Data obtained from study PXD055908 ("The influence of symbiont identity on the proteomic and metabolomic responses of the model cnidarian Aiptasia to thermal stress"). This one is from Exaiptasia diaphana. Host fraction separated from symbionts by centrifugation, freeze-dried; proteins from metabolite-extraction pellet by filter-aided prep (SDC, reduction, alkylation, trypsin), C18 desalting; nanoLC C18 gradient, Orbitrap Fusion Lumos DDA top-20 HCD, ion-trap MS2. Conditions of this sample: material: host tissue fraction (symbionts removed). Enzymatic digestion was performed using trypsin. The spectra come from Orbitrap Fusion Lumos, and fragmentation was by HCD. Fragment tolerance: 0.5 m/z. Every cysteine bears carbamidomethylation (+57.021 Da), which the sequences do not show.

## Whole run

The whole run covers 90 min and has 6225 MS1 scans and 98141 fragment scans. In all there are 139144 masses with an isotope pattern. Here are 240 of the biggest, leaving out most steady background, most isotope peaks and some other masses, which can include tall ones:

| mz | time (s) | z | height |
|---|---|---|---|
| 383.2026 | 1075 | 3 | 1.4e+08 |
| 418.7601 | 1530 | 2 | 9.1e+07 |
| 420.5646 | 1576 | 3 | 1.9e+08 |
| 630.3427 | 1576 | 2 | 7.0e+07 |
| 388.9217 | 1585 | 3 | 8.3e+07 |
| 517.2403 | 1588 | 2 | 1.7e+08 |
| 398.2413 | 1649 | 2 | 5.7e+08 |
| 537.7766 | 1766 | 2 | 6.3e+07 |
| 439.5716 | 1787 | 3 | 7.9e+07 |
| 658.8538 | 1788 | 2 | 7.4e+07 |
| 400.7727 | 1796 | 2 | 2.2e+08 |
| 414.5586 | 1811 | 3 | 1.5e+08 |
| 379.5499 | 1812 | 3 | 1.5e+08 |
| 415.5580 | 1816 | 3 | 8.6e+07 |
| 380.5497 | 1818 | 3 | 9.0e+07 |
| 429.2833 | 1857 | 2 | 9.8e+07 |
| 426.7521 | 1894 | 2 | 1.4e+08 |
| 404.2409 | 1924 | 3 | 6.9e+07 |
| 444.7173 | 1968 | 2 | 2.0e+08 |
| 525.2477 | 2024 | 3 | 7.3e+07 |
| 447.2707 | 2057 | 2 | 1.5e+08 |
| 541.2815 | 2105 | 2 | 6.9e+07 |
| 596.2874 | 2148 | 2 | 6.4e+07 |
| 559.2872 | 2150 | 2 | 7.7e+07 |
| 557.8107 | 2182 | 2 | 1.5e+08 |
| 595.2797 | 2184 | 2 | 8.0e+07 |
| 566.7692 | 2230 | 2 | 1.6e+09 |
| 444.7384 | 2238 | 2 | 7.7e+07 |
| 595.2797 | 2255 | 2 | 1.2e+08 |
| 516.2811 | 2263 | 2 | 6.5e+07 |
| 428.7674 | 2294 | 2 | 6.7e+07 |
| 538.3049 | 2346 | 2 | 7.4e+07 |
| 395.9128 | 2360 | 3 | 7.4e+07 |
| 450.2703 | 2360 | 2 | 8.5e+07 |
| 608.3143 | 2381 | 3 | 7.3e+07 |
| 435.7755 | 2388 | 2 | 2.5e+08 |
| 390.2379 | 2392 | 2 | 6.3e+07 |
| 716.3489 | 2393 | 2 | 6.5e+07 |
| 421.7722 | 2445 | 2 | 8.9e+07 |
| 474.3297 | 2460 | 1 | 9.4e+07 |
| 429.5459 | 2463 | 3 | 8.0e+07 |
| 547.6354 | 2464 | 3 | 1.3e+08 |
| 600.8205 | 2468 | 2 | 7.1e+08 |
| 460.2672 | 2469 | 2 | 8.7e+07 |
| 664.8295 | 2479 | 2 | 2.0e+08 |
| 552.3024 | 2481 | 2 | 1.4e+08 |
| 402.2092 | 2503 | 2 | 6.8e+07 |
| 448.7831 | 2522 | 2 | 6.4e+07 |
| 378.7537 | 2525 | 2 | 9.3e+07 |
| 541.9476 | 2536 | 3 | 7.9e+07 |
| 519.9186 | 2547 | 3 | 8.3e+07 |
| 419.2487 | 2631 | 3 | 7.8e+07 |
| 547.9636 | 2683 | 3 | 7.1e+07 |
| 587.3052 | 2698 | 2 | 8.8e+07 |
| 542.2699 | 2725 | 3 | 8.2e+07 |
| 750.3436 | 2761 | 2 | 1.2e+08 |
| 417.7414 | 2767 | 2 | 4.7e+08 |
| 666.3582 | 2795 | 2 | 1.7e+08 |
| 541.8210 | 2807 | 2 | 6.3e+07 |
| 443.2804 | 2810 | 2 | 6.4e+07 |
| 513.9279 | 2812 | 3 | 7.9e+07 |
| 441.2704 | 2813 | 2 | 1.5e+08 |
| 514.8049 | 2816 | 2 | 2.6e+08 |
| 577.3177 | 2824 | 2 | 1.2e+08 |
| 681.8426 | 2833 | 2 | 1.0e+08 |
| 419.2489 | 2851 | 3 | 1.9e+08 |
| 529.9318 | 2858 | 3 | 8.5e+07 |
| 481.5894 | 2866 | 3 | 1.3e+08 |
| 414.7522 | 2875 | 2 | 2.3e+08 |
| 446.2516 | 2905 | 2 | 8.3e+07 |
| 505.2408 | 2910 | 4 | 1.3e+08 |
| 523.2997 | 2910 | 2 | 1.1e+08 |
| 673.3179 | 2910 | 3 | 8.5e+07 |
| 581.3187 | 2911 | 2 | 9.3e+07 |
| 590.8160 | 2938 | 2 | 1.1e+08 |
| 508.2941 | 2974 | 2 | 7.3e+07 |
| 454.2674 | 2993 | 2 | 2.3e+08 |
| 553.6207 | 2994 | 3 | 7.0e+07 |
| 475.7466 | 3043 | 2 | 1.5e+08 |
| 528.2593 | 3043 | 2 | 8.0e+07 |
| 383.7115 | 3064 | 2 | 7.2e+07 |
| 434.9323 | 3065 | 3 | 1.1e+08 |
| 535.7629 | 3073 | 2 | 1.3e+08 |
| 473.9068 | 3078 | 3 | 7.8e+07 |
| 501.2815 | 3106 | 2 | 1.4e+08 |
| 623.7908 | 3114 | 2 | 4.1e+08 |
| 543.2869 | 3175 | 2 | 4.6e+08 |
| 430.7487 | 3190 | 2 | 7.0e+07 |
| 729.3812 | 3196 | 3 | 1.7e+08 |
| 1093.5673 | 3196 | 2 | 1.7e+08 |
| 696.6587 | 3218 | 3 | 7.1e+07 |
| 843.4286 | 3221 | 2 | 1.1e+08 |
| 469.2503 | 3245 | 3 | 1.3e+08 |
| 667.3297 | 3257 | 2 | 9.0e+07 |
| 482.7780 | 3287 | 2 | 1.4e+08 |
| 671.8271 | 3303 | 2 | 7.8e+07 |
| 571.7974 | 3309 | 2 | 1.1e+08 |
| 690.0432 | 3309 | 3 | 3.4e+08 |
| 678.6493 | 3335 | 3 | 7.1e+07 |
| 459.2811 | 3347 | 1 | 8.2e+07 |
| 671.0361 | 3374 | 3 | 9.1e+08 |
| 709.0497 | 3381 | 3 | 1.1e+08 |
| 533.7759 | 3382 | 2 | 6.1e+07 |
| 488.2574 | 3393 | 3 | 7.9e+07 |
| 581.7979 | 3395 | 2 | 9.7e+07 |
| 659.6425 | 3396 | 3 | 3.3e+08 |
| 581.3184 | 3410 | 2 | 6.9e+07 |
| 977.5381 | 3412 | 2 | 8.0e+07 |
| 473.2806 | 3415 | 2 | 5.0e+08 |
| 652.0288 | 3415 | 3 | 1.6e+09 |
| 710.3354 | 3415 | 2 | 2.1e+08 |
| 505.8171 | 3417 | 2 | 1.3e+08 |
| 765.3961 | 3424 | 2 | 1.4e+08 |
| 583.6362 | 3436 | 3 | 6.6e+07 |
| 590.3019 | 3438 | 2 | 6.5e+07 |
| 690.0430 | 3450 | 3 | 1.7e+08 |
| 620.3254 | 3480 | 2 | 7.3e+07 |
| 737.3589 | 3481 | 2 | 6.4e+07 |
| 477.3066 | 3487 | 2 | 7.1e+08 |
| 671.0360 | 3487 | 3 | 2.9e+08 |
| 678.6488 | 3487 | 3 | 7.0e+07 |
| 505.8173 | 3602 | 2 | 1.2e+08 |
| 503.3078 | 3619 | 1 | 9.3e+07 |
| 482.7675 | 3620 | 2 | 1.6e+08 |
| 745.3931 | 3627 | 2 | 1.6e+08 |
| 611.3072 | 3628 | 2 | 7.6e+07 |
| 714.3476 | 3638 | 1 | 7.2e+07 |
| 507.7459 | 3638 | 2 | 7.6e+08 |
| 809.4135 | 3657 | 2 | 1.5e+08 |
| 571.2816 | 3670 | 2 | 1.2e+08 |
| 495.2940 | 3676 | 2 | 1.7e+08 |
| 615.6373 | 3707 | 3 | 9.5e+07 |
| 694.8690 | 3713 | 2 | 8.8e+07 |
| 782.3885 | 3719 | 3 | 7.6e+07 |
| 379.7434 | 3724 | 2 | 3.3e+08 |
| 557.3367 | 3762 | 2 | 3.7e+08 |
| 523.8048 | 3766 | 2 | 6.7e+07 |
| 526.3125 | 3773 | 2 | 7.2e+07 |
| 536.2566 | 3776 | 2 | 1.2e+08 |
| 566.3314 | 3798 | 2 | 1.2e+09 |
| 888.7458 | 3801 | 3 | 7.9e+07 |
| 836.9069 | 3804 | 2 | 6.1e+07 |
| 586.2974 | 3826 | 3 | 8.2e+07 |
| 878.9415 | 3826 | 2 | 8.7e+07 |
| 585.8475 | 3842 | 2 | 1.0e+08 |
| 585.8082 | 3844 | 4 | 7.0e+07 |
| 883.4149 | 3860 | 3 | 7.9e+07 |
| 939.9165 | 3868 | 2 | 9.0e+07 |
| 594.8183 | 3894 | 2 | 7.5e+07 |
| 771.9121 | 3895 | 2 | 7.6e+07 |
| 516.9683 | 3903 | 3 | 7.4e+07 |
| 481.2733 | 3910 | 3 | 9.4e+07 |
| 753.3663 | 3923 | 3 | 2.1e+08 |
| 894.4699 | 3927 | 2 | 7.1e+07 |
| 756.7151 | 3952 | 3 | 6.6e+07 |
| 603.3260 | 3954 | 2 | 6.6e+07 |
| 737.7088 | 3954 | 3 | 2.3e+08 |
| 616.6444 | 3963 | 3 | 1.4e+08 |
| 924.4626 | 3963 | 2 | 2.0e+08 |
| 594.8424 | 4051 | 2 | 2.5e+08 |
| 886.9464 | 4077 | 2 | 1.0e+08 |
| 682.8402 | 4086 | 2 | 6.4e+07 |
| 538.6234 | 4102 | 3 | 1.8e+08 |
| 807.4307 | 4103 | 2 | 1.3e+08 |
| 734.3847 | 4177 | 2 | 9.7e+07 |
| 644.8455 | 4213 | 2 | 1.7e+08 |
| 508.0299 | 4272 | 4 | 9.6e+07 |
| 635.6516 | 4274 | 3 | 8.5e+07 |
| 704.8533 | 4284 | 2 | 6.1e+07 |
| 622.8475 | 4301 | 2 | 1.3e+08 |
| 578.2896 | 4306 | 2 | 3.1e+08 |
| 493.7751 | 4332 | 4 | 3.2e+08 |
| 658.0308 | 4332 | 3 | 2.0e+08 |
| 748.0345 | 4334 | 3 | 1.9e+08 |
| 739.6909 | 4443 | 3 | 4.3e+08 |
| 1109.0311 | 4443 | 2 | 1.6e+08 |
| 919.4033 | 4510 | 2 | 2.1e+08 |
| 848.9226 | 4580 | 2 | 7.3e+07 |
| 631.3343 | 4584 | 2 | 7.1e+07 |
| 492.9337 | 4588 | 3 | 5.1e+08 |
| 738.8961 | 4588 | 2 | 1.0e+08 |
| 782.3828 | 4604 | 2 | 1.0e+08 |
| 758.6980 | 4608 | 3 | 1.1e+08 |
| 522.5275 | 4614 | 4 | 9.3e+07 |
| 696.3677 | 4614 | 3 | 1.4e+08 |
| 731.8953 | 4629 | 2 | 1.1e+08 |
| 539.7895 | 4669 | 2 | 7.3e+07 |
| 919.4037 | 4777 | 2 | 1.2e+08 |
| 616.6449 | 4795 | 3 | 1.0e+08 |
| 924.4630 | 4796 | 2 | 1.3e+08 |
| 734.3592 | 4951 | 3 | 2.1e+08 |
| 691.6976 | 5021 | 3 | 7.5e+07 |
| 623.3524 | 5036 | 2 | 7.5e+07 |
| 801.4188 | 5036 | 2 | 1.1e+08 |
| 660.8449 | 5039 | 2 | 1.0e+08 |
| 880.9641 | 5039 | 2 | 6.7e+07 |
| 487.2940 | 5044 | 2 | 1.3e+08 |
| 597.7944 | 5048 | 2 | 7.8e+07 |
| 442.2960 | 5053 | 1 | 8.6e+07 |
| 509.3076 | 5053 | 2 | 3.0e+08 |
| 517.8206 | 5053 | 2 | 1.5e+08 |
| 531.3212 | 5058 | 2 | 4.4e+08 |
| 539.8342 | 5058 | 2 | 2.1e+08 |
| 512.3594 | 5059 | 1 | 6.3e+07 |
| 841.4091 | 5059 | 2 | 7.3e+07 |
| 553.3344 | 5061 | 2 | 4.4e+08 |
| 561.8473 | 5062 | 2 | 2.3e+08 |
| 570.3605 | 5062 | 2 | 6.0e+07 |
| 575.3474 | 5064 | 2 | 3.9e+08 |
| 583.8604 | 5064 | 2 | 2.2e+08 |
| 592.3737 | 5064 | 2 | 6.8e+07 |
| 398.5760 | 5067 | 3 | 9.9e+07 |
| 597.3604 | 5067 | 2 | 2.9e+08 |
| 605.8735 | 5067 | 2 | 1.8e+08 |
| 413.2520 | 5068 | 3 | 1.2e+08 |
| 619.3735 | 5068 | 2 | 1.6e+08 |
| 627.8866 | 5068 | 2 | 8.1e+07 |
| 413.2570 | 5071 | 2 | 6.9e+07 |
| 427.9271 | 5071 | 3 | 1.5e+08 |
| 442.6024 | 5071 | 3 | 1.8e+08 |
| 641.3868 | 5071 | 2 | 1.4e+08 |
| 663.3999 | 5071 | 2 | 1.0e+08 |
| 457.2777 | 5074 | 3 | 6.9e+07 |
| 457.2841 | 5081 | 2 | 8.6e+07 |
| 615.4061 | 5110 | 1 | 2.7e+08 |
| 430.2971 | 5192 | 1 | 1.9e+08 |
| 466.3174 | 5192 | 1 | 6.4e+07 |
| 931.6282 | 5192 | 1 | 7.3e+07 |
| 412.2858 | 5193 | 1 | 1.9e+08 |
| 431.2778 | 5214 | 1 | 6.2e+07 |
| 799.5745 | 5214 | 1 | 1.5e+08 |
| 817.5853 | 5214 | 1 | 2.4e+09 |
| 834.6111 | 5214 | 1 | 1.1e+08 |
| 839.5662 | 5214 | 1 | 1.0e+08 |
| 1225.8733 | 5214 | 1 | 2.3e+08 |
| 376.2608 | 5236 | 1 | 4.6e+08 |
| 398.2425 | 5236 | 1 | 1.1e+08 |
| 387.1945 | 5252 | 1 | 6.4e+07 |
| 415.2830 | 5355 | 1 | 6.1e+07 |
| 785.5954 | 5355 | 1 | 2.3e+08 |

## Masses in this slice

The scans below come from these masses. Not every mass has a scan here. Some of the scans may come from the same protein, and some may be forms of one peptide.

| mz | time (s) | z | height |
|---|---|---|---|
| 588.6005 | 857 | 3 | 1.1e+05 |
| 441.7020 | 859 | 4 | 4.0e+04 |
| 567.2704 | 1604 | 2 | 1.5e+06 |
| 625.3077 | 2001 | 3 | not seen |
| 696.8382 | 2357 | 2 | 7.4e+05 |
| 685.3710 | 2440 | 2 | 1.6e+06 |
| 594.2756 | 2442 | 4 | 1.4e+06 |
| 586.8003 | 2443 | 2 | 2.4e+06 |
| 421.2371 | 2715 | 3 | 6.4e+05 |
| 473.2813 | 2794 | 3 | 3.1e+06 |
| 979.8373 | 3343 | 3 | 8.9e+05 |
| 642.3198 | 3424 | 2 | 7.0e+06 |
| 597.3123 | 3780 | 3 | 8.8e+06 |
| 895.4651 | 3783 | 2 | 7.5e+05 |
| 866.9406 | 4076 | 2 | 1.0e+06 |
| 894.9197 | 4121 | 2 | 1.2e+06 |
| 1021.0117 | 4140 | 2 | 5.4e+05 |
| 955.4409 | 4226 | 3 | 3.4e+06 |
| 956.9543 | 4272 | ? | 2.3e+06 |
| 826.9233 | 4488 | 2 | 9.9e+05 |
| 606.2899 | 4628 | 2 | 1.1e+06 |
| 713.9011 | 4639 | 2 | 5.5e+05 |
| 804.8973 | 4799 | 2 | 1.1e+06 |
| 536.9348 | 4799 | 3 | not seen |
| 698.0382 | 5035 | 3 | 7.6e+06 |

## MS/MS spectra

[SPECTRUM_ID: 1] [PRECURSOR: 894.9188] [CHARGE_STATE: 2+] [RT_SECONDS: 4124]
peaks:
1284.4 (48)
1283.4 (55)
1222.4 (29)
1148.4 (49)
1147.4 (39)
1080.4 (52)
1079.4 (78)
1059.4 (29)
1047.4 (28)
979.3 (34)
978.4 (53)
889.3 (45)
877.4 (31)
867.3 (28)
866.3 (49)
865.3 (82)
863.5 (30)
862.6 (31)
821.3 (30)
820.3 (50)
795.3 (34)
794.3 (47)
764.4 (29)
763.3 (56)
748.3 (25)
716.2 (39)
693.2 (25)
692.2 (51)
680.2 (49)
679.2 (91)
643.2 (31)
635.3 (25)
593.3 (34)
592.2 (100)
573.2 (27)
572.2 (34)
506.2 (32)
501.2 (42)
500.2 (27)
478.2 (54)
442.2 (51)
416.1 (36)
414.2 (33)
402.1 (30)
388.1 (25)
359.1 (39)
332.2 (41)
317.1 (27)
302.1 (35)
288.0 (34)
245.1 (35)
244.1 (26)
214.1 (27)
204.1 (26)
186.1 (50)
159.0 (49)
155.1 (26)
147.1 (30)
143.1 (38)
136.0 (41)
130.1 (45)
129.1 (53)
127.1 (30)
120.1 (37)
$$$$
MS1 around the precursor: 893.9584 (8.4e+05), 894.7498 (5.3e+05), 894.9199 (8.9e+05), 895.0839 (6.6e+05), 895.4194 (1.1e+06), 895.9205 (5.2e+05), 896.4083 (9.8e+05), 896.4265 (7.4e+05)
Fragment annotation: 120.1: imm(F), 127.1: a_2+, 136.0: imm(Y), 147.1: y_1+, 155.1: b_2+, 302.1: b_3+, 332.2: y_3+, 359.1: b_4+, 506.2: b_5+, 592.2: y_5+, 593.3: y_5+ isotope, 679.2: y_6+, 680.2: y_6+ isotope, 794.3: y_7+, 865.3: y_8+, 866.3: y_8+ isotope, 978.4: y_9+, 979.3: y_9+ isotope, 1079.4: y_10+, 1080.4: y_10+ isotope, 1283.4: y_12+, 1284.4: y_12+ isotope
Proposed sequence: GPM(ox)GFGFTIADSPYGQK
Est. probability: 0.99
From: Membrane-associated guanylate kinase, WW and PDZ domain-containing protein 2-like (A0A913XPW5)

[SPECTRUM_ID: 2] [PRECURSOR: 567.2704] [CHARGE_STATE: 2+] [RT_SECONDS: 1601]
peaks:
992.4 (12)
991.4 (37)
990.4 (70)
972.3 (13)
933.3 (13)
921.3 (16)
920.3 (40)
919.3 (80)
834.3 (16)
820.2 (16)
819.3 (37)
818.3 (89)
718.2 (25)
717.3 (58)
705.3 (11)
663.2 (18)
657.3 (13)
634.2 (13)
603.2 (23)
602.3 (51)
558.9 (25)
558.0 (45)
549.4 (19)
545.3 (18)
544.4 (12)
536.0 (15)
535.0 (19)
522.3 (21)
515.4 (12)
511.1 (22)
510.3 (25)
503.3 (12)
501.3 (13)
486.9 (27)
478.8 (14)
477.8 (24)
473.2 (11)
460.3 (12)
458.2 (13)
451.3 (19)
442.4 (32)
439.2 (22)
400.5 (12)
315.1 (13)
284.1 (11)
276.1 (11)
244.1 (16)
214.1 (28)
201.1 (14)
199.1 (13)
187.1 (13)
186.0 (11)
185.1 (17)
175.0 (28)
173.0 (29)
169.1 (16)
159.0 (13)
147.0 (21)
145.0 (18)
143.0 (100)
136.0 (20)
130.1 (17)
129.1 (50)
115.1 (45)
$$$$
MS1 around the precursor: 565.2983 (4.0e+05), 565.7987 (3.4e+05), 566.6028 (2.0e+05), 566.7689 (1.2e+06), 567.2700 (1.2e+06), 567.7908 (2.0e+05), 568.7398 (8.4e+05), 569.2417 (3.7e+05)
Fragment annotation: 115.1: a_2+, 136.0: imm(Y), 143.0: b_2+, 175.0: y_1+, 214.1: b_3+, 276.1: y_2+, 315.1: b_4+, 439.2: y_3+, 460.3: y_7++, 558.0: p-H2O++, 602.3: y_4+, 603.2: y_4+ isotope, 717.3: y_5+, 718.2: y_5+ isotope, 818.3: y_6+, 819.3: y_6+ isotope, 919.3: y_7+, 920.3: y_7+ isotope, 990.4: y_8+, 991.4: y_8+ isotope
Proposed sequence: AAATTDYYTR via the M+1 peak
Est. probability: 0.99
From: Pyruvate dehydrogenase E1 component subunit alpha (A0A913XX10)

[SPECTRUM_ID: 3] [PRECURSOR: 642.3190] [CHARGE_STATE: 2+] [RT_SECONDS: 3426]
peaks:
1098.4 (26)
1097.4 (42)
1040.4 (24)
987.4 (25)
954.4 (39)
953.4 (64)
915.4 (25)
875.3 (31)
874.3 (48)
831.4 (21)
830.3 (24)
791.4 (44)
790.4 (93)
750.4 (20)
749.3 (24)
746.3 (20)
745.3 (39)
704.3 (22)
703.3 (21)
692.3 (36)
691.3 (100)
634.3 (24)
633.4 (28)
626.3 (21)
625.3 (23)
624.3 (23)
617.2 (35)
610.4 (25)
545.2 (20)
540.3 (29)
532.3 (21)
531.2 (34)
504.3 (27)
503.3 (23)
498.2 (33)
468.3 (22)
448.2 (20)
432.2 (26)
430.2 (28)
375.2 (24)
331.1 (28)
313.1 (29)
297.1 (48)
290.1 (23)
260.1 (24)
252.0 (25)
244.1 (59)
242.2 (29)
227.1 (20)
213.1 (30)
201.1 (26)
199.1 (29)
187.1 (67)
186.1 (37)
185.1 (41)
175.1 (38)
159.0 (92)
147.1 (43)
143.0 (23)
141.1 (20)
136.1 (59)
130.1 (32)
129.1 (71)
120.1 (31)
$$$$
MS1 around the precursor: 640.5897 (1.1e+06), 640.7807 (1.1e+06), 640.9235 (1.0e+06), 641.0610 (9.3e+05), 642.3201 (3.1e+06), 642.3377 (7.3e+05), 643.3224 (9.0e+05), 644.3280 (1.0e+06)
Fragment annotation: 129.1: y_1-H2O+, 136.1: imm(Y), 147.1: y_1+, 159.0: a_2+, 187.1: b_2+, 242.2: y_2-H2O+, 244.1: b_3+, 260.1: y_2+, 313.1: b_4-H2O+, 331.1: b_4+, 430.2: y_4+, 531.2: y_5+, 633.4: p-H2O++, 691.3: y_6+, 692.3: y_6+ isotope, 790.4: y_7+, 791.4: y_7+ isotope, 953.4: y_8+, 954.4: y_8+ isotope, 1040.4: y_9+, 1097.4: y_10+, 1098.4: y_10+ isotope
Proposed sequence: DAGSYVCTGLIK
Est. probability: 0.99
From: Ig-like domain-containing protein (A0A913WWY5)

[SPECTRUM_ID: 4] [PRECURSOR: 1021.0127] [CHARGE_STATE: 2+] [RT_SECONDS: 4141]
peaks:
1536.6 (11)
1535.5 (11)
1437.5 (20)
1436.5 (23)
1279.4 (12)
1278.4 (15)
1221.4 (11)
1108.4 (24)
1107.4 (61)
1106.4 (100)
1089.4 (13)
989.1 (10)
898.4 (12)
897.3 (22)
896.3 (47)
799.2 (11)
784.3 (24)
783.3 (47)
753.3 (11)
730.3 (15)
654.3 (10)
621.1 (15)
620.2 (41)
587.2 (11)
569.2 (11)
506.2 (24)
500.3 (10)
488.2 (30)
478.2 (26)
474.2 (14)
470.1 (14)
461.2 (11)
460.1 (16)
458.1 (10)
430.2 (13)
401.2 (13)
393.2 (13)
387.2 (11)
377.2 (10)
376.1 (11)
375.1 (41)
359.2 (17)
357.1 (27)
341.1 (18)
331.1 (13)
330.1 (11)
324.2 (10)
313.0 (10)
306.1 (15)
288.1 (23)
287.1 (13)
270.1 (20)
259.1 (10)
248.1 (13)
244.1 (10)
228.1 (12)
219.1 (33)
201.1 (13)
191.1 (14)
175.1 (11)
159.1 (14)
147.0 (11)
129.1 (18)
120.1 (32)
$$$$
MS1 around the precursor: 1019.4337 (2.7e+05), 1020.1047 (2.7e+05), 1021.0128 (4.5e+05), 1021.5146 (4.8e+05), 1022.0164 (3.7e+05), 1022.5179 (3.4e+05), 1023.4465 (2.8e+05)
Fragment annotation: 129.1: y_1-H2O+, 147.0: y_1+, 191.1: a_2+, 219.1: b_2+, 248.1: y_2+, 288.1: b_3-H2O+, 306.1: b_3+, 359.2: y_3-H2O+, 375.1: b_4-H2O+, 376.1: b_4-H2O+ isotope, 393.2: b_4+, 478.2: a_5+, 488.2: b_5-H2O+ or y_4-H2O+, 506.2: y_4+ or b_5+, 587.2: b_6-H2O+, 620.2: y_5+, 621.1: y_5+ isotope, 783.3: y_6+, 784.3: y_6+ isotope, 896.3: y_7+, 897.3: y_7+ isotope, 1106.4: y_9+, 1107.4: y_9+ isotope, 1221.4: y_10+, 1278.4: y_11+, 1279.4: y_11+ isotope, 1436.5: y_13+, 1437.5: y_13+ isotope, 1535.5: y_14+ or b_15+
Proposed sequence: FASSIVGTGDPILYNEETK
Est. probability: 0.99
From: Fumarylacetoacetase-like C-terminal domain-containing protein (A0A913X7N1)

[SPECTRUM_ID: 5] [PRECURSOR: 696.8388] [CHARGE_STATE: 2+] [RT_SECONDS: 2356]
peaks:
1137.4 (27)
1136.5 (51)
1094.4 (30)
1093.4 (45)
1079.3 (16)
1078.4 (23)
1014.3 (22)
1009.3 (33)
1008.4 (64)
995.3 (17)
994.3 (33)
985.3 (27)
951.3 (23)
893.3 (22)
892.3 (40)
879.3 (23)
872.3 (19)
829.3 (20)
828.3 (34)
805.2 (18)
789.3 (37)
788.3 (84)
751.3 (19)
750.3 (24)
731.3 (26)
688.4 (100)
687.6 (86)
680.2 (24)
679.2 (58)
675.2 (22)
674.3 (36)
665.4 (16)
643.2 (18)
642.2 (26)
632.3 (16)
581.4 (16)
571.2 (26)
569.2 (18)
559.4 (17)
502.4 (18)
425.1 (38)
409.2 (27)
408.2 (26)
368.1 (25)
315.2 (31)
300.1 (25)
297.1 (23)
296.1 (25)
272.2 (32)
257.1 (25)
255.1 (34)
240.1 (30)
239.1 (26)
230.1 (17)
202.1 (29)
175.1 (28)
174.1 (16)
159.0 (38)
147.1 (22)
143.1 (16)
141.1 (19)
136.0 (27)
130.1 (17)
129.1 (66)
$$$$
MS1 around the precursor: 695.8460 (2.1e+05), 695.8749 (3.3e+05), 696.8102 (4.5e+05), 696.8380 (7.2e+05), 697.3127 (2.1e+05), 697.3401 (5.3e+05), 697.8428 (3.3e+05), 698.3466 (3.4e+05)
Fragment annotation: 136.0: imm(Y), 175.1: y_1+, 239.1: b_2-H2O+, 240.1: b_2-NH3+, 257.1: b_2+, 272.2: y_2+, 368.1: b_3-NH3+, 425.1: b_4-NH3+, 674.3: y_6+, 687.6: p-H2O++, 731.3: y_7+, 788.3: y_8+, 789.3: y_8+ isotope, 951.3: y_9+, 1008.4: y_10+, 1009.3: y_10+ isotope, 1136.5: y_11+, 1137.4: y_11+ isotope
Proposed sequence: QQQGYGGPGTFPR
Est. probability: 0.99
From: Membrane-associated guanylate kinase, WW and PDZ domain-containing protein 2-like (A0A913XPW5)

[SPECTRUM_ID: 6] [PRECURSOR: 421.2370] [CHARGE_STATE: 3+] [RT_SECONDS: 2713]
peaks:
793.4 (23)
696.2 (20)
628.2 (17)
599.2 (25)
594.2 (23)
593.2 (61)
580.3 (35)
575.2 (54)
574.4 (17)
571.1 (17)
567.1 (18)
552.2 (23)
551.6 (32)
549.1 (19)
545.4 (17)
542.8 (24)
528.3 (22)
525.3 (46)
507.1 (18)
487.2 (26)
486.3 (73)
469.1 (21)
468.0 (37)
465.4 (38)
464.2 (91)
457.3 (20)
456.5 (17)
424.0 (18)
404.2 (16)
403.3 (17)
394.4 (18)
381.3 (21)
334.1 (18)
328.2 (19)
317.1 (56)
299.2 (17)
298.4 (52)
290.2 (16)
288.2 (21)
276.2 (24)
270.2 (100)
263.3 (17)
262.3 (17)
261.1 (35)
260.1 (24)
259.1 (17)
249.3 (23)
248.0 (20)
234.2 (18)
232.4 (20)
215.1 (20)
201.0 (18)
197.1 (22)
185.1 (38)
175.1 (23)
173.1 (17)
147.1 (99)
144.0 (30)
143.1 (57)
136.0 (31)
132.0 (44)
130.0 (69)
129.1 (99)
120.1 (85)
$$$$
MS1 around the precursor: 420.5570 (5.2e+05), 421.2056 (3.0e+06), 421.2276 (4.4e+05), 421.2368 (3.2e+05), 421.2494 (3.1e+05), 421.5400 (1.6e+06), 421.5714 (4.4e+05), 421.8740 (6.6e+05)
Fragment annotation: no assignments
Proposed sequence: unknown

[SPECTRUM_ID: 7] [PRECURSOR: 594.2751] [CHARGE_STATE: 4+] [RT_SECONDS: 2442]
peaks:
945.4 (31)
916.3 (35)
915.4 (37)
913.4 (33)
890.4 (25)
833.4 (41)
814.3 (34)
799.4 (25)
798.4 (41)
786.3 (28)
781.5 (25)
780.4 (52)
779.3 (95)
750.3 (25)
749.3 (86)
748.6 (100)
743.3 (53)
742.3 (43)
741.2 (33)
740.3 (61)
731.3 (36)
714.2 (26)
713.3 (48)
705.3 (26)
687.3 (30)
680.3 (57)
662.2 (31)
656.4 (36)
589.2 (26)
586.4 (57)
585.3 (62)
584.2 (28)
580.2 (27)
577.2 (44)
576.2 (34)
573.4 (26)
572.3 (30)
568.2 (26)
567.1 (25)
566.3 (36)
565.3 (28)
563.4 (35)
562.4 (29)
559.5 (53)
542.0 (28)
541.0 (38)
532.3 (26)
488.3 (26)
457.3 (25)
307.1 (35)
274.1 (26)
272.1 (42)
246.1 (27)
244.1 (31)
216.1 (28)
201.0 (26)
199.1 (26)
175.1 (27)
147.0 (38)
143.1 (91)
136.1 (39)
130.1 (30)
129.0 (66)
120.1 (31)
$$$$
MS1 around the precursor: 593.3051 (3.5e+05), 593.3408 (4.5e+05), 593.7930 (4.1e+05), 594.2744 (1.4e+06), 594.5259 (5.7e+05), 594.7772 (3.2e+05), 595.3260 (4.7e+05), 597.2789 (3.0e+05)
Fragment annotation: 129.0: y_1-H2O+, 136.1: imm(Y), 147.0: y_1+, 307.1: y_2+, 532.3: b_10++, 566.3: b_5+, 656.4: y_11++, 680.3: b_6+, 713.3: y_12++, 743.3: y_6+, 748.6: y_13++, 779.3: b_7+, 780.4: b_7+ isotope, 798.4: y_14++
Proposed sequence: TLHITNVVANDDSNHGSYECK
Est. probability: 0.99
From: Ig-like domain-containing protein (A0A913WWY5)

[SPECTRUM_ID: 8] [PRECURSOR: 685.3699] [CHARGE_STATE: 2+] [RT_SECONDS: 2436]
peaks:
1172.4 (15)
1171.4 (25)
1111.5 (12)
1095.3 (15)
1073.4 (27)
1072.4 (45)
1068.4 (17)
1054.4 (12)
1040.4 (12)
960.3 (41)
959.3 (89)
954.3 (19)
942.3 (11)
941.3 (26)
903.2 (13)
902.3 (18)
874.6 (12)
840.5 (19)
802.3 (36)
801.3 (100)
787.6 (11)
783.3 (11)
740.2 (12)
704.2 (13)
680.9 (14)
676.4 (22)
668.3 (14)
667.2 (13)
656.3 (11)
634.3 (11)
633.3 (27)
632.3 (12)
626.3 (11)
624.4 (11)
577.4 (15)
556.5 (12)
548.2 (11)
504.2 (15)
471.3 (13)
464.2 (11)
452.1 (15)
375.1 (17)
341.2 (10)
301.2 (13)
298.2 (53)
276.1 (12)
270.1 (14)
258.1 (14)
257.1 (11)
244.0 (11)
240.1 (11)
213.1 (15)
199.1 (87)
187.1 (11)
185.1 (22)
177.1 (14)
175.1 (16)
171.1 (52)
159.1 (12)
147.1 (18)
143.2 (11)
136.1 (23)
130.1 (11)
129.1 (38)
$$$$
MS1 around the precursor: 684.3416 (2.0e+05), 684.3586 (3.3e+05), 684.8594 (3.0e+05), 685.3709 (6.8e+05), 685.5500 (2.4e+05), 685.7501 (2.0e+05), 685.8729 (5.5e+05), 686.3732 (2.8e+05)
Fragment annotation: 129.1: y_1-H2O+, 147.1: y_1+, 171.1: a_2+, 187.1: y_2-NH3+, 199.1: b_2+, 244.0: y_3-NH3+, 270.1: a_3+, 298.2: b_3+, 375.1: y_5+, 504.2: y_6+, 633.3: y_7+, 634.3: y_7+ isotope, 676.4: p-H2O++, 704.2: y_8+, 783.3: y_9-H2O+, 801.3: y_9+, 802.3: y_9+ isotope, 902.3: y_10+, 903.2: y_10+ isotope, 941.3: y_11-H2O+, 959.3: y_11+, 960.3: y_11+ isotope, 1072.4: y_12+, 1073.4: y_12+ isotope, 1171.4: y_13+, 1172.4: y_13+ isotope
Proposed sequence: VVVIGTPAEEGGGGK
Est. probability: 0.50
Could also be: VVVLGTPAEEGGGGK (confidence 0.50)
These differ only by I and L, which have the same mass.
From: Peptidase M20 domain-containing protein 2 (A0A913XDB5)

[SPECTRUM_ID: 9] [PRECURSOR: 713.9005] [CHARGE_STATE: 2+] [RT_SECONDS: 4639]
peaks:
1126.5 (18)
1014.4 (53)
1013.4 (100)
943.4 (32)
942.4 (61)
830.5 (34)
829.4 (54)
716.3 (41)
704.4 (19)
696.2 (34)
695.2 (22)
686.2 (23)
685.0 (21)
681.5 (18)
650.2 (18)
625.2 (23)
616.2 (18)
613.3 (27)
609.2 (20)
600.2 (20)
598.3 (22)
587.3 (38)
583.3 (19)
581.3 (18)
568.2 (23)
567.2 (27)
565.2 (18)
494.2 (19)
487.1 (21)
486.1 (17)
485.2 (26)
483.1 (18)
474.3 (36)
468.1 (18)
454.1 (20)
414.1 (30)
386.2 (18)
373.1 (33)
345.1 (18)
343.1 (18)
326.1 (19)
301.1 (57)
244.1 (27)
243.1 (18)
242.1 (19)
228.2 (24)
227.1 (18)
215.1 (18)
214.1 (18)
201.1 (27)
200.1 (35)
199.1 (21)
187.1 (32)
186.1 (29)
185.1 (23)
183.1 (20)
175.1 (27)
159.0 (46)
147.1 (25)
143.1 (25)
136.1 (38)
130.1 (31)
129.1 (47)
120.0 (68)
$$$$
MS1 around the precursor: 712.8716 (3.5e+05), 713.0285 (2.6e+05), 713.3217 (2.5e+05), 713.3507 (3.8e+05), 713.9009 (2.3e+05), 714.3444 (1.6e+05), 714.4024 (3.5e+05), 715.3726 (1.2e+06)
Fragment annotation: 159.0: a_2+, 175.1: y_1+, 187.1: b_2+, 301.1: b_3+, 373.1: y_3+, 386.2: a_4+, 414.1: b_4+, 468.1: b_5-NH3+, 474.3: y_4+, 485.2: b_5+, 581.3: b_6-NH3+, 587.3: y_5+, 598.3: b_6+, 716.3: y_6+, 829.4: y_7+, 830.5: y_7+ isotope, 942.4: y_8+, 943.4: y_8+ isotope, 1013.4: y_9+, 1014.4: y_9+ isotope, 1126.5: y_10+
Proposed sequence: DANIALLELTPTR
Est. probability: 0.99
From: ELKS/Rab6-interacting/CAST family member 1-like (A0A913XI59)

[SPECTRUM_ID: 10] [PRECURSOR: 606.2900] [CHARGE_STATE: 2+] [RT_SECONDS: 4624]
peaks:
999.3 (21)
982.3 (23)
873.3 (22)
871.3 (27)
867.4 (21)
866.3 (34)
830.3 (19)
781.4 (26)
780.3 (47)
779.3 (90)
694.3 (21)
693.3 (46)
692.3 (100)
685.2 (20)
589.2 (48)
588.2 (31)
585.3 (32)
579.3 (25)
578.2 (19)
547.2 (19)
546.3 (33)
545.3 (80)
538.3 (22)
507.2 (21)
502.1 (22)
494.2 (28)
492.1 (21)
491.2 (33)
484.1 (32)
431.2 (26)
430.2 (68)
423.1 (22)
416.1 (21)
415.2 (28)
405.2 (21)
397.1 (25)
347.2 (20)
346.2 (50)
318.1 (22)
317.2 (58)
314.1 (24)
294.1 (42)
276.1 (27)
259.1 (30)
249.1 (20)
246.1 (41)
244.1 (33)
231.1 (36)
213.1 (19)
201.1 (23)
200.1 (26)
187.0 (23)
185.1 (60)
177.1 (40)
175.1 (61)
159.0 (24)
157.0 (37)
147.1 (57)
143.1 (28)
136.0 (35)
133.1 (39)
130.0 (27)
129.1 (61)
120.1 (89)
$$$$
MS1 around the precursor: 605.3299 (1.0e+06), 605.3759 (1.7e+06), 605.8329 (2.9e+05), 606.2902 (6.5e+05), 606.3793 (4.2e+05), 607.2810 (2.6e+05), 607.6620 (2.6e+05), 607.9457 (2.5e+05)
Fragment annotation: 120.1: imm(F), 157.0: y_1-H2O+, 175.1: y_1+, 231.1: a_2+, 246.1: y_2+, 259.1: b_2+, 317.2: y_3+, 346.2: b_3+, 405.2: a_4+, 415.2: b_4-H2O+, 430.2: y_4+, 431.2: y_4+ isotope, 502.1: b_5-H2O+, 545.3: y_5+, 546.3: y_5+ isotope, 692.3: y_6+, 693.3: y_6+ isotope, 779.3: y_7+, 780.3: y_7+ isotope, 866.3: y_8+, 867.4: y_8+ isotope
Proposed sequence: (pyro)-QFSSSFDLAAR
Est. probability: 0.99
From: Uncharacterized protein (A0A913Y2K7)

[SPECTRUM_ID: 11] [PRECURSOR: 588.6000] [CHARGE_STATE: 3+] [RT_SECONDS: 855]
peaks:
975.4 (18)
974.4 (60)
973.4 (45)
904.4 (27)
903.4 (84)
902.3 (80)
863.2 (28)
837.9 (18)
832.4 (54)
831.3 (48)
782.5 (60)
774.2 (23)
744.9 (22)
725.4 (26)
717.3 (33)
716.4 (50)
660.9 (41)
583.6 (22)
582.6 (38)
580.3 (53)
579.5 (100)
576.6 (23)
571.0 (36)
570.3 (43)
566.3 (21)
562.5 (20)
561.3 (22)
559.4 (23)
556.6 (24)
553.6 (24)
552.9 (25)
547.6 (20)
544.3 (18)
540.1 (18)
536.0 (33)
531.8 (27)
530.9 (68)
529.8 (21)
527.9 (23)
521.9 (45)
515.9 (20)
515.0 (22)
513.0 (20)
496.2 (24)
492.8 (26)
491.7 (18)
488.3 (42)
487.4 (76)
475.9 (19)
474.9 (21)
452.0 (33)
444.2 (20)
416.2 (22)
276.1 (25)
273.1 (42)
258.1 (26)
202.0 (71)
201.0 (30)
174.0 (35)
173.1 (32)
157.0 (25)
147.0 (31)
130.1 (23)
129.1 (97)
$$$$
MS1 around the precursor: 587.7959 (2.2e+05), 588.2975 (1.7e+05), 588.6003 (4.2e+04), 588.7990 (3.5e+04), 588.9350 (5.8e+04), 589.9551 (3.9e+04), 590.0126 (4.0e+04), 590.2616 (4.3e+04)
Fragment annotation: 129.1: y_1-H2O+, 147.0: y_1+, 173.1: a_2+, 201.0: b_2+, 258.1: y_2-H2O+ or b_5++, 276.1: y_2+, 416.2: a_4+, 444.2: b_4+, 496.2: y_8++, 521.9: y_13+++, 540.1: b_14+++, 582.6: p-H2O+++, 660.9: y_11++, 744.9: b_13++, 782.5: y_13++, 863.2: y_7+
Proposed sequence: AEDKAEEKEEEAEEK
Est. probability: 0.99
From: Uncharacterized protein (A0A913WU88)

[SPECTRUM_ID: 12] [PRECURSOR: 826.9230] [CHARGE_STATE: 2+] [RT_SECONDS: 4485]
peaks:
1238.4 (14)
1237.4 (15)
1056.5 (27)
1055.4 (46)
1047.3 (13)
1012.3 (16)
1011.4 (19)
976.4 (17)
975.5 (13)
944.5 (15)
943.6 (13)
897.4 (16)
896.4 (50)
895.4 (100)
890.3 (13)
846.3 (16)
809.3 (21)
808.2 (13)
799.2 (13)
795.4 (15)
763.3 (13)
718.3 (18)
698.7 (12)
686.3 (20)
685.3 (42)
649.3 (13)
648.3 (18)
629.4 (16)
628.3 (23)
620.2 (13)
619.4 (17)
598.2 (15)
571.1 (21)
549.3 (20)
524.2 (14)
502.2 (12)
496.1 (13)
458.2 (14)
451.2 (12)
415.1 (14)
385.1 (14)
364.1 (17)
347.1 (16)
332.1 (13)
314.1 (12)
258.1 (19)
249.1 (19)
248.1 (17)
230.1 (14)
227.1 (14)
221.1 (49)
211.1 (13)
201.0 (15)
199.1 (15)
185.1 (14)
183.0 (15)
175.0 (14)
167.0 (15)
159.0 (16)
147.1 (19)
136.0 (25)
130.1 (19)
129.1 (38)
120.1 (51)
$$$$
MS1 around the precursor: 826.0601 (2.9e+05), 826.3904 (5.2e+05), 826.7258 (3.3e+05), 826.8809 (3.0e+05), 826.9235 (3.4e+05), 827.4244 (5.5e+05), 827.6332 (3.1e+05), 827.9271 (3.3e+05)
Fragment annotation: 120.1: imm(F), 129.1: y_1-H2O+, 147.1: y_1+, 221.1: a_2+, 230.1: y_2-H2O+, 248.1: y_2+, 249.1: b_2+, 347.1: y_3+, 364.1: b_3+, 451.2: b_4+, 598.2: b_5+, 628.3: y_6+, 685.3: y_7+, 686.3: y_7+ isotope, 895.4: y_9+, 896.4: y_9+ isotope, 1055.4: y_10+, 1056.5: y_10+ isotope
Proposed sequence: TFDSFCPLGPAIVTK
Est. probability: 0.99
From: Fumarylacetoacetase-like C-terminal domain-containing protein (A0A913X7N1)

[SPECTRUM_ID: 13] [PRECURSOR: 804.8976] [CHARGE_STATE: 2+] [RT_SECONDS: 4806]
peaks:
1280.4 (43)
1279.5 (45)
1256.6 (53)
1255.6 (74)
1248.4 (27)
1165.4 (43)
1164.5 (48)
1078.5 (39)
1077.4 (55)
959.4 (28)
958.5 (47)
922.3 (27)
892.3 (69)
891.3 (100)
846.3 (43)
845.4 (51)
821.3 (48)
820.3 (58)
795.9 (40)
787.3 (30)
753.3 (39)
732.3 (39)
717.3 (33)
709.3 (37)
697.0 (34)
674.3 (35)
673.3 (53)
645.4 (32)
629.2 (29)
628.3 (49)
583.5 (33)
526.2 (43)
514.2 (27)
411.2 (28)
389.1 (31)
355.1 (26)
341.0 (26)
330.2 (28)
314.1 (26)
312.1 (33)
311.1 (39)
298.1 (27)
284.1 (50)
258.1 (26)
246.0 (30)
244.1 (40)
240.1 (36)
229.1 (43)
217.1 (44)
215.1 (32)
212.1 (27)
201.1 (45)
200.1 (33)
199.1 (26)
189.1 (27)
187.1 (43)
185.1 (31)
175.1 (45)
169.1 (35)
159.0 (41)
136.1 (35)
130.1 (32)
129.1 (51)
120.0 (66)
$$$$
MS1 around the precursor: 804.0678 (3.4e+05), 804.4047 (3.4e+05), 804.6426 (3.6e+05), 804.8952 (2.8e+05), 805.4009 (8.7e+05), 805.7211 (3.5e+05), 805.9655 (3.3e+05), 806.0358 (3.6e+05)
Fragment annotation: 120.0: imm(F), 159.0: imm(W), 175.1: y_1+, 189.1: a_2+, 199.1: b_2-H2O+, 217.1: b_2+, 330.2: b_3+, 389.1: y_3+, 411.2: y_6++, 514.2: b_5-H2O+, 526.2: y_4+, 673.3: y_5+, 697.0: y_11++, 795.9: p-H2O++, 820.3: y_6+, 891.3: y_7+, 892.3: y_7+ isotope, 1077.4: y_8+, 1078.5: y_8+ isotope, 1164.5: y_9+, 1165.4: y_9+ isotope, 1279.5: y_10+, 1280.4: y_10+ isotope
Proposed sequence: DTIDSWAFFHTLR
Est. probability: 0.99
From: Uncharacterized protein (A0A913Y2K7)

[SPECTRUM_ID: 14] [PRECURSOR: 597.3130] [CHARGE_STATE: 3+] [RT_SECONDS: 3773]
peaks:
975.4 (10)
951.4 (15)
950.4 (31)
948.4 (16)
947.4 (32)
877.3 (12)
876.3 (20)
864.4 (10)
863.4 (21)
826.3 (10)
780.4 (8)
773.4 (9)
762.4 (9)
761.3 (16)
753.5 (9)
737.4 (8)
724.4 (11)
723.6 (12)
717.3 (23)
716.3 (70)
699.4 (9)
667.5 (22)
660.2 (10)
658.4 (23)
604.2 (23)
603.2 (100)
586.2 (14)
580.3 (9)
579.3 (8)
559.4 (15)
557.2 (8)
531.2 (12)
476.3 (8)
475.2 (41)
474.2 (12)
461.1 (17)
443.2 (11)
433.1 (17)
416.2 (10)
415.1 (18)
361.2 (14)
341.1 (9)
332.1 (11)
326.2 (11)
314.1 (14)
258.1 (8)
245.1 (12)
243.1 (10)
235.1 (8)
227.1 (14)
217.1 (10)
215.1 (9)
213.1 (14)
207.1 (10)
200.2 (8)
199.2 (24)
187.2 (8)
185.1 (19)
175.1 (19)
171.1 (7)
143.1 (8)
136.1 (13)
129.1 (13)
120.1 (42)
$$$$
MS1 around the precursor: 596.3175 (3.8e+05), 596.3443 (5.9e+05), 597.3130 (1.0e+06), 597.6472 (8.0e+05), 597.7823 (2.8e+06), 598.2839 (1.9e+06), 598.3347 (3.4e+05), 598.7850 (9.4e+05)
Fragment annotation: 175.1: y_1+, 213.1: b_2-H2O+, 326.2: b_3-H2O+, 474.2: y_8++, 531.2: y_4+, 559.4: y_10++, 586.2: b_5+, 603.2: y_11++, 660.2: y_5+, 667.5: y_12++, 761.3: y_6+, 762.4: y_6+ isotope, 780.4: y_14++, 876.3: y_7+, 877.3: y_7+ isotope, 947.4: y_8+, 948.4: y_8+ isotope
Proposed sequence: ETLLESGLADTEDIKR
Est. probability: 0.99
From: Pyruvate dehydrogenase E1 component subunit alpha (A0A913XX10)

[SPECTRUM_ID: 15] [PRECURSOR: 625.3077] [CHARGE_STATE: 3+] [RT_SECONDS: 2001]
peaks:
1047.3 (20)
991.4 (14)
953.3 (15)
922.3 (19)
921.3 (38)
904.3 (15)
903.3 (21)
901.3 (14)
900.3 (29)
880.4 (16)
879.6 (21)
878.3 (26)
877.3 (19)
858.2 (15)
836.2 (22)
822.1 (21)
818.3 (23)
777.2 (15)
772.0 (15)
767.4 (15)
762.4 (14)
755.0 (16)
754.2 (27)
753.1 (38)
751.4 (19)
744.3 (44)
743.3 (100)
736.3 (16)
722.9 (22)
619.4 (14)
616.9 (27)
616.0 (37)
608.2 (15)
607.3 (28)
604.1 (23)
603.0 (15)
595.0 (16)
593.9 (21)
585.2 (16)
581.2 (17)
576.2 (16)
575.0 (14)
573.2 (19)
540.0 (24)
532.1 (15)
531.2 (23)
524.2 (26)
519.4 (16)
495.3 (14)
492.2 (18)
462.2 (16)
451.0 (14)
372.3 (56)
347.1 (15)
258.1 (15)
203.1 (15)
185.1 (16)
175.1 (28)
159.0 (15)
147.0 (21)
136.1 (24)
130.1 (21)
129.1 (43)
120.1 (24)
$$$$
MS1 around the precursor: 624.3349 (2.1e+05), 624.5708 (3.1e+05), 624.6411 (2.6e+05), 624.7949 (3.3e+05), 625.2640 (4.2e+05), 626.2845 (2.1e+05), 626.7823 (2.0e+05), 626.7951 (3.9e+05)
Fragment annotation: 120.1: imm(F), 175.1: y_1+, 372.3: y_8++ or b_3+, 531.2: y_6+, 576.2: b_5+, 619.4: p-H2O+++, 743.3: y_8+, 744.3: y_8+ isotope, 822.1: b_16++, 903.3: b_8-H2O+, 921.3: b_8+, 922.3: b_8+ isotope
Proposed sequence: KNEFGDETPIPDGGKGGR
Est. probability: 0.90
From: Ig-like domain-containing protein (A0A913WWY5)

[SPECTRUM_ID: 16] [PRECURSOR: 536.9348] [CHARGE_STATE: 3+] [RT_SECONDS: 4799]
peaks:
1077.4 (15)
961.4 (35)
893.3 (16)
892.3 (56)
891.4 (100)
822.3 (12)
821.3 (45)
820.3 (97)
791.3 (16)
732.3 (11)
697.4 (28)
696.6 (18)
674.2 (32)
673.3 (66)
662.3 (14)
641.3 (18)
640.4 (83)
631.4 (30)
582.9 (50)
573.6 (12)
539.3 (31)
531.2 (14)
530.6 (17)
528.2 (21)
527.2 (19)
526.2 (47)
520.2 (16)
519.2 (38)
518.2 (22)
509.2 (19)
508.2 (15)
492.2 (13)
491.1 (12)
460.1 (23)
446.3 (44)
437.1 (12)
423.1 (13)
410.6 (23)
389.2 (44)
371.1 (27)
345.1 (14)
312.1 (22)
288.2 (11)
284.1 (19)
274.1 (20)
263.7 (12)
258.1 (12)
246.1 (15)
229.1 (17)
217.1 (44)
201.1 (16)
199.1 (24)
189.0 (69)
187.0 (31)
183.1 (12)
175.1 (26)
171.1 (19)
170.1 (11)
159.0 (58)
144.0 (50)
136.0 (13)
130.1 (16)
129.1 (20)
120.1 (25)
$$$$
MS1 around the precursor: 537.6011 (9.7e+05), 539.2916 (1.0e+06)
Same neutral mass as scan 13, in a different charge state and at about the same time. Shared peaks include scan 13's b_2+, y_1+, y_3+, y_4+, y_5+, y_6+, y_7+ and y_8+.
Fragment annotation: 120.1: imm(F), 159.0: imm(W), 175.1: y_1+, 189.0: a_2+, 199.1: b_2-H2O+, 217.1: b_2+, 263.7: y_4++, 288.2: y_2+, 312.1: b_3-H2O+, 389.2: y_3+, 410.6: y_6++, 446.3: y_7++, 509.2: y_4-NH3+, 526.2: y_4+, 527.2: y_4+ isotope, 539.3: y_8++, 582.9: y_9++, 640.4: y_10++, 673.3: y_5+, 674.2: y_5+ isotope, 820.3: y_6+, 821.3: y_6+ isotope, 891.4: y_7+, 892.3: y_7+ isotope, 1077.4: y_8+
Proposed sequence: DTIDSWAFFHTLR
Est. probability: 0.99
From: Uncharacterized protein (A0A913Y2K7)

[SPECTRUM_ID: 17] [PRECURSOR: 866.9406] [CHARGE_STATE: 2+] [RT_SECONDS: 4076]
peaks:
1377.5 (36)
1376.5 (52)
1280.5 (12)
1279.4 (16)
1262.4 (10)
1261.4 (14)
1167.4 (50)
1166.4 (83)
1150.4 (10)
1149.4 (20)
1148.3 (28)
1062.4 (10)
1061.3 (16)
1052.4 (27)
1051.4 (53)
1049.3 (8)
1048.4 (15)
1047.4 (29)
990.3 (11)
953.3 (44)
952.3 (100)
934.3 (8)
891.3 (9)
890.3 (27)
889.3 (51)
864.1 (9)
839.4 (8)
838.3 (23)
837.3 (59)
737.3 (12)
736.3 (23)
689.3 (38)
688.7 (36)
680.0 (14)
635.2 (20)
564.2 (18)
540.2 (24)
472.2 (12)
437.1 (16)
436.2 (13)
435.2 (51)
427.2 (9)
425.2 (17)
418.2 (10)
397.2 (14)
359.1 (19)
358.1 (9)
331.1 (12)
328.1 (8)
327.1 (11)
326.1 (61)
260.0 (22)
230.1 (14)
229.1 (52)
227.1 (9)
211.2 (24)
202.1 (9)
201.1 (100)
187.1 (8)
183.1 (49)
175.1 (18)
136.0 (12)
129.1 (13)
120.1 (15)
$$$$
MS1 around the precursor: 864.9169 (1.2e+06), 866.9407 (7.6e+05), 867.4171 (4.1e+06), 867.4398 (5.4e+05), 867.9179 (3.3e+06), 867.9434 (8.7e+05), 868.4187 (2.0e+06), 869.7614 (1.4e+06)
Fragment annotation: 120.1: imm(F), 175.1: y_1+, 260.0: b_3+, 331.1: a_4+, 359.1: b_4+, 472.2: b_5+, 889.3: y_8+, 890.3: y_8+ isotope, 990.3: y_9+, 1047.4: y_10+, 1048.4: y_10+ isotope, 1148.3: y_11+, 1149.4: y_11+ isotope, 1261.4: y_12+, 1262.4: y_12+ isotope
Proposed sequence: SGDVILTGTPPGVGCFR
Est. probability: 0.90
From: Fumarylacetoacetase-like C-terminal domain-containing protein (A0A913X7N1)

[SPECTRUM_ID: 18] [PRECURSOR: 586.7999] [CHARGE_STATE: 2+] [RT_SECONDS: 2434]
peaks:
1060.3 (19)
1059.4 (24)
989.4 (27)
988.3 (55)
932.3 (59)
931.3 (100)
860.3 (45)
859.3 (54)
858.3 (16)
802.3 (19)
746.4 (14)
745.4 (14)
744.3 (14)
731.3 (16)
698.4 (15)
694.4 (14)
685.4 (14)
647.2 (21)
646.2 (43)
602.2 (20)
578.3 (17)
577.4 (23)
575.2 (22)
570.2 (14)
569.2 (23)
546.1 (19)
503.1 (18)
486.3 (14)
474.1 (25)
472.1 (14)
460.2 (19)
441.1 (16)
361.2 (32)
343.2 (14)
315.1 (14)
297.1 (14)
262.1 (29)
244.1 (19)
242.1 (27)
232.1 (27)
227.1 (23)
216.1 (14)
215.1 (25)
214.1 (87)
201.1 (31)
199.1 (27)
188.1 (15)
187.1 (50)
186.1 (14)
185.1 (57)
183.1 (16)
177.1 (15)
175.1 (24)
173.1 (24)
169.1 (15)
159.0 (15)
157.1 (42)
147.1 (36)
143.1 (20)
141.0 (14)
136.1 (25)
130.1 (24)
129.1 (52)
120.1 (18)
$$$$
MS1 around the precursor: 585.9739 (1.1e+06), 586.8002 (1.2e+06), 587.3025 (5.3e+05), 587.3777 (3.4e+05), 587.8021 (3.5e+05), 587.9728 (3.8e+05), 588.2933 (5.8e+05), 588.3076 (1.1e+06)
Fragment annotation: 157.1: a_2+, 175.1: y_1+, 185.1: b_2+, 214.1: y_2-H2O+, 232.1: y_2+, 343.2: a_4+, 460.2: y_4+, 575.2: y_5+, 646.2: y_6+, 647.2: y_6+ isotope, 745.4: y_7+, 802.3: y_8+, 859.3: y_9+, 988.3: y_10+, 989.4: y_10+ isotope, 1059.4: y_11+, 1060.3: y_11+ isotope
Proposed sequence: IAEGGVADLDGR
Est. probability: 0.99
From: Membrane-associated guanylate kinase, WW and PDZ domain-containing protein 2-like (A0A913XPW5)

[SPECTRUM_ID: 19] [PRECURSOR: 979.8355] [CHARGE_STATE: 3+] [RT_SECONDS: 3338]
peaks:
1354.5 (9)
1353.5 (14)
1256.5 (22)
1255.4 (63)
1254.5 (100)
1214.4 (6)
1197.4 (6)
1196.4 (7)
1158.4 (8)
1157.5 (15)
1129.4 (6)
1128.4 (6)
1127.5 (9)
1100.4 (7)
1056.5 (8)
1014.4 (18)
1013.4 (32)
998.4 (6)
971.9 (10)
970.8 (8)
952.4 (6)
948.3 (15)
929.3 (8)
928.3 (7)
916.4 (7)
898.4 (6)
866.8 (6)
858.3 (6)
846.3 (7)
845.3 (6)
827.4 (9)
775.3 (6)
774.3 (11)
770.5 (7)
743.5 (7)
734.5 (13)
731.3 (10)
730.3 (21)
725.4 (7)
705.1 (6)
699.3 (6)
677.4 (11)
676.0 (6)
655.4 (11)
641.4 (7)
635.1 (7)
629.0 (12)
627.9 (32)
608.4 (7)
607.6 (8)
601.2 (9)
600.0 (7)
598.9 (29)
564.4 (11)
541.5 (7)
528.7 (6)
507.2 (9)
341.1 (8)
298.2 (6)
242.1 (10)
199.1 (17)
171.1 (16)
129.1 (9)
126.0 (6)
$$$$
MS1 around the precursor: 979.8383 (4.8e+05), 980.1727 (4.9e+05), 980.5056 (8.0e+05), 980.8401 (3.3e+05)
Fragment annotation: 171.1: a_2+, 199.1: b_2+, 507.2: y_9++, 528.7: b_10++, 564.4: b_11++, 601.2: y_5+, 627.9: y_12++, 655.4: b_13-H2O++, 677.4: y_13++, 699.3: b_7+, 730.3: y_6+, 731.3: y_6+ isotope, 734.5: b_15-H2O++, 743.5: b_15++, 827.4: b_8+, 845.3: y_7+, 898.4: y_8-H2O+, 916.4: y_8+, 928.3: b_9+, 1013.4: y_9+, 1014.4: y_9+ isotope, 1056.5: b_10+, 1100.4: y_10+, 1127.5: b_11+, 1128.4: b_11+ isotope, 1157.5: y_11+, 1158.4: y_11+ isotope, 1214.4: b_12+, 1254.5: y_12+, 1255.4: y_12+ isotope, 1353.5: y_13+, 1354.5: y_13+ isotope
Proposed sequence: VVGGKEEQTQASIGTVVPGSPADEANLQR
Est. probability: 0.99
From: Membrane-associated guanylate kinase, WW and PDZ domain-containing protein 2-like (A0A913XPW5)

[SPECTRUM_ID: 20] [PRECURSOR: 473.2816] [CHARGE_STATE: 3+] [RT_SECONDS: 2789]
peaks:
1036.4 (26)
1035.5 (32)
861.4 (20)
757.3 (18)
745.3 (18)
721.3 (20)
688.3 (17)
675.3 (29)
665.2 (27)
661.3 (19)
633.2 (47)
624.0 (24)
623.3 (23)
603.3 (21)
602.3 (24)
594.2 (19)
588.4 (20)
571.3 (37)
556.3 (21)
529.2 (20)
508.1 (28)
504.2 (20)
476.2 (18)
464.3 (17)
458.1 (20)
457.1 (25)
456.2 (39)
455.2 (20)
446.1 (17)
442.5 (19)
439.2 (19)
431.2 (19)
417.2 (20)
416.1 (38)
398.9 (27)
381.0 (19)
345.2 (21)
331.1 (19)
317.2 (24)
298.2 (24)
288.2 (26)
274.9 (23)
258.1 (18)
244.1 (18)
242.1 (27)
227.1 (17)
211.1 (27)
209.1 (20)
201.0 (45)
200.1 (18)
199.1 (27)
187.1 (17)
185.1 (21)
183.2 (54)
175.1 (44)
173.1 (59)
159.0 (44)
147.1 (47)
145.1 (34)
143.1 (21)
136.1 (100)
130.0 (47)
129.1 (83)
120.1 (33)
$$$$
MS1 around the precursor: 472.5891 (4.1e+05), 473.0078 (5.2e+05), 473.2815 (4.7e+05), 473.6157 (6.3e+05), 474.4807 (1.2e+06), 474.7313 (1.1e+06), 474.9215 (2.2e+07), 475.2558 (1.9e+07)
Fragment annotation: 129.1: y_1-H2O+, 145.1: a_2+, 147.1: y_1+, 173.1: b_2+, 242.1: a_3+, 258.1: y_2-NH3+, 416.1: y_12+++ or b_9++, 431.2: y_8++, 588.4: y_5+, 623.3: y_12++, 675.3: y_6+, 861.4: y_8+, 1035.5: y_10+, 1036.4: y_10+ isotope
Proposed sequence: ATPLSSSVSLSLKK
Est. probability: 0.90
From: DNA sliding clamp PCNA (A0A913XJV7)

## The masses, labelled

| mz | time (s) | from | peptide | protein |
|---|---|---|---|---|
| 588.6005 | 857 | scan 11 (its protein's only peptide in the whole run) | AEDKAEEKEEEAEEK | Uncharacterized protein (A0A913WU88) (rests on one peptide) |
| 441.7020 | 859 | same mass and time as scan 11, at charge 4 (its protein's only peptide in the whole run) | AEDKAEEKEEEAEEK | Uncharacterized protein (A0A913WU88) (rests on one peptide) |
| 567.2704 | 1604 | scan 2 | AAATTDYYTR via the M+1 peak | Pyruvate dehydrogenase E1 component subunit alpha (A0A913XX10) |
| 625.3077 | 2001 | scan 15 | KNEFGDETPIPDGGKGGR | Ig-like domain-containing protein (A0A913WWY5) |
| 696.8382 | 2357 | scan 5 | QQQGYGGPGTFPR | Membrane-associated guanylate kinase, WW and PDZ domain-containing protein 2-like (A0A913XPW5) |
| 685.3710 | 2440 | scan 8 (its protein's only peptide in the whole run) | VVVIGTPAEEGGGGK (I or L uncertain) | Peptidase M20 domain-containing protein 2 (A0A913XDB5) (rests on one peptide) |
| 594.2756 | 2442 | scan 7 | TLHITNVVANDDSNHGSYECK | Ig-like domain-containing protein (A0A913WWY5) |
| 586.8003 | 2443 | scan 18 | IAEGGVADLDGR | Membrane-associated guanylate kinase, WW and PDZ domain-containing protein 2-like (A0A913XPW5) |
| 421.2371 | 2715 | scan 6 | unknown | - |
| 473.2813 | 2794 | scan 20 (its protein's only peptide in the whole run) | ATPLSSSVSLSLKK | DNA sliding clamp PCNA (A0A913XJV7) (rests on one peptide) |
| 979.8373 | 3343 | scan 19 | VVGGKEEQTQASIGTVVPGSPADEANLQR | Membrane-associated guanylate kinase, WW and PDZ domain-containing protein 2-like (A0A913XPW5) |
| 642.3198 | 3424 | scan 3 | DAGSYVCTGLIK | Ig-like domain-containing protein (A0A913WWY5) |
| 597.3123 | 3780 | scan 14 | ETLLESGLADTEDIKR | Pyruvate dehydrogenase E1 component subunit alpha (A0A913XX10) |
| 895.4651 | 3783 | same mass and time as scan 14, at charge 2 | ETLLESGLADTEDIKR | Pyruvate dehydrogenase E1 component subunit alpha (A0A913XX10) |
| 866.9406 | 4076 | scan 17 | SGDVILTGTPPGVGCFR | Fumarylacetoacetase-like C-terminal domain-containing protein (A0A913X7N1) |
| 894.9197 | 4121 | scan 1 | GPM(ox)GFGFTIADSPYGQK | Membrane-associated guanylate kinase, WW and PDZ domain-containing protein 2-like (A0A913XPW5) |
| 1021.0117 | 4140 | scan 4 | FASSIVGTGDPILYNEETK | Fumarylacetoacetase-like C-terminal domain-containing protein (A0A913X7N1) |
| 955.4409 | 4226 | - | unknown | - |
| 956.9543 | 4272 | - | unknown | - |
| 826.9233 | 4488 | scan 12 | TFDSFCPLGPAIVTK | Fumarylacetoacetase-like C-terminal domain-containing protein (A0A913X7N1) |
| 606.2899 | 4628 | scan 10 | (pyro)-QFSSSFDLAAR | Uncharacterized protein (A0A913Y2K7) |
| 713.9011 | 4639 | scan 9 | DANIALLELTPTR | ELKS/Rab6-interacting/CAST family member 1-like (A0A913XI59) |
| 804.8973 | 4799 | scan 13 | DTIDSWAFFHTLR | Uncharacterized protein (A0A913Y2K7) |
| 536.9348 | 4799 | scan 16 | DTIDSWAFFHTLR | Uncharacterized protein (A0A913Y2K7) |
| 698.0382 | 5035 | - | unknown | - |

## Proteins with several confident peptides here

- Scans 1, 5, 18 and 19: 4 peptides of Membrane-associated guanylate kinase, WW and PDZ domain-containing protein 2-like (A0A913XPW5). These scans cover residues 508-520, 542-558, 721-749 and 1300-1311 of its 1390 residues.
- Scans 2 and 14: 2 peptides of Pyruvate dehydrogenase E1 component subunit alpha (A0A913XX10). These scans cover residues 238-247 and 324-339 of its 393 residues.
- Scans 3, 7 and 15: 3 peptides of Ig-like domain-containing protein (A0A913WWY5). These scans cover residues 66-83, 100-120 and 206-217 of its 312 residues.
- Scans 4, 12 and 17: 3 peptides of Fumarylacetoacetase-like C-terminal domain-containing protein (A0A913X7N1). These scans cover residues 108-126, 182-196 and 243-259 of its 291 residues.
- Scans 10, 13 and 16: 2 peptides of Uncharacterized protein (A0A913Y2K7). These scans cover residues 48-58 and 129-141 of its 159 residues.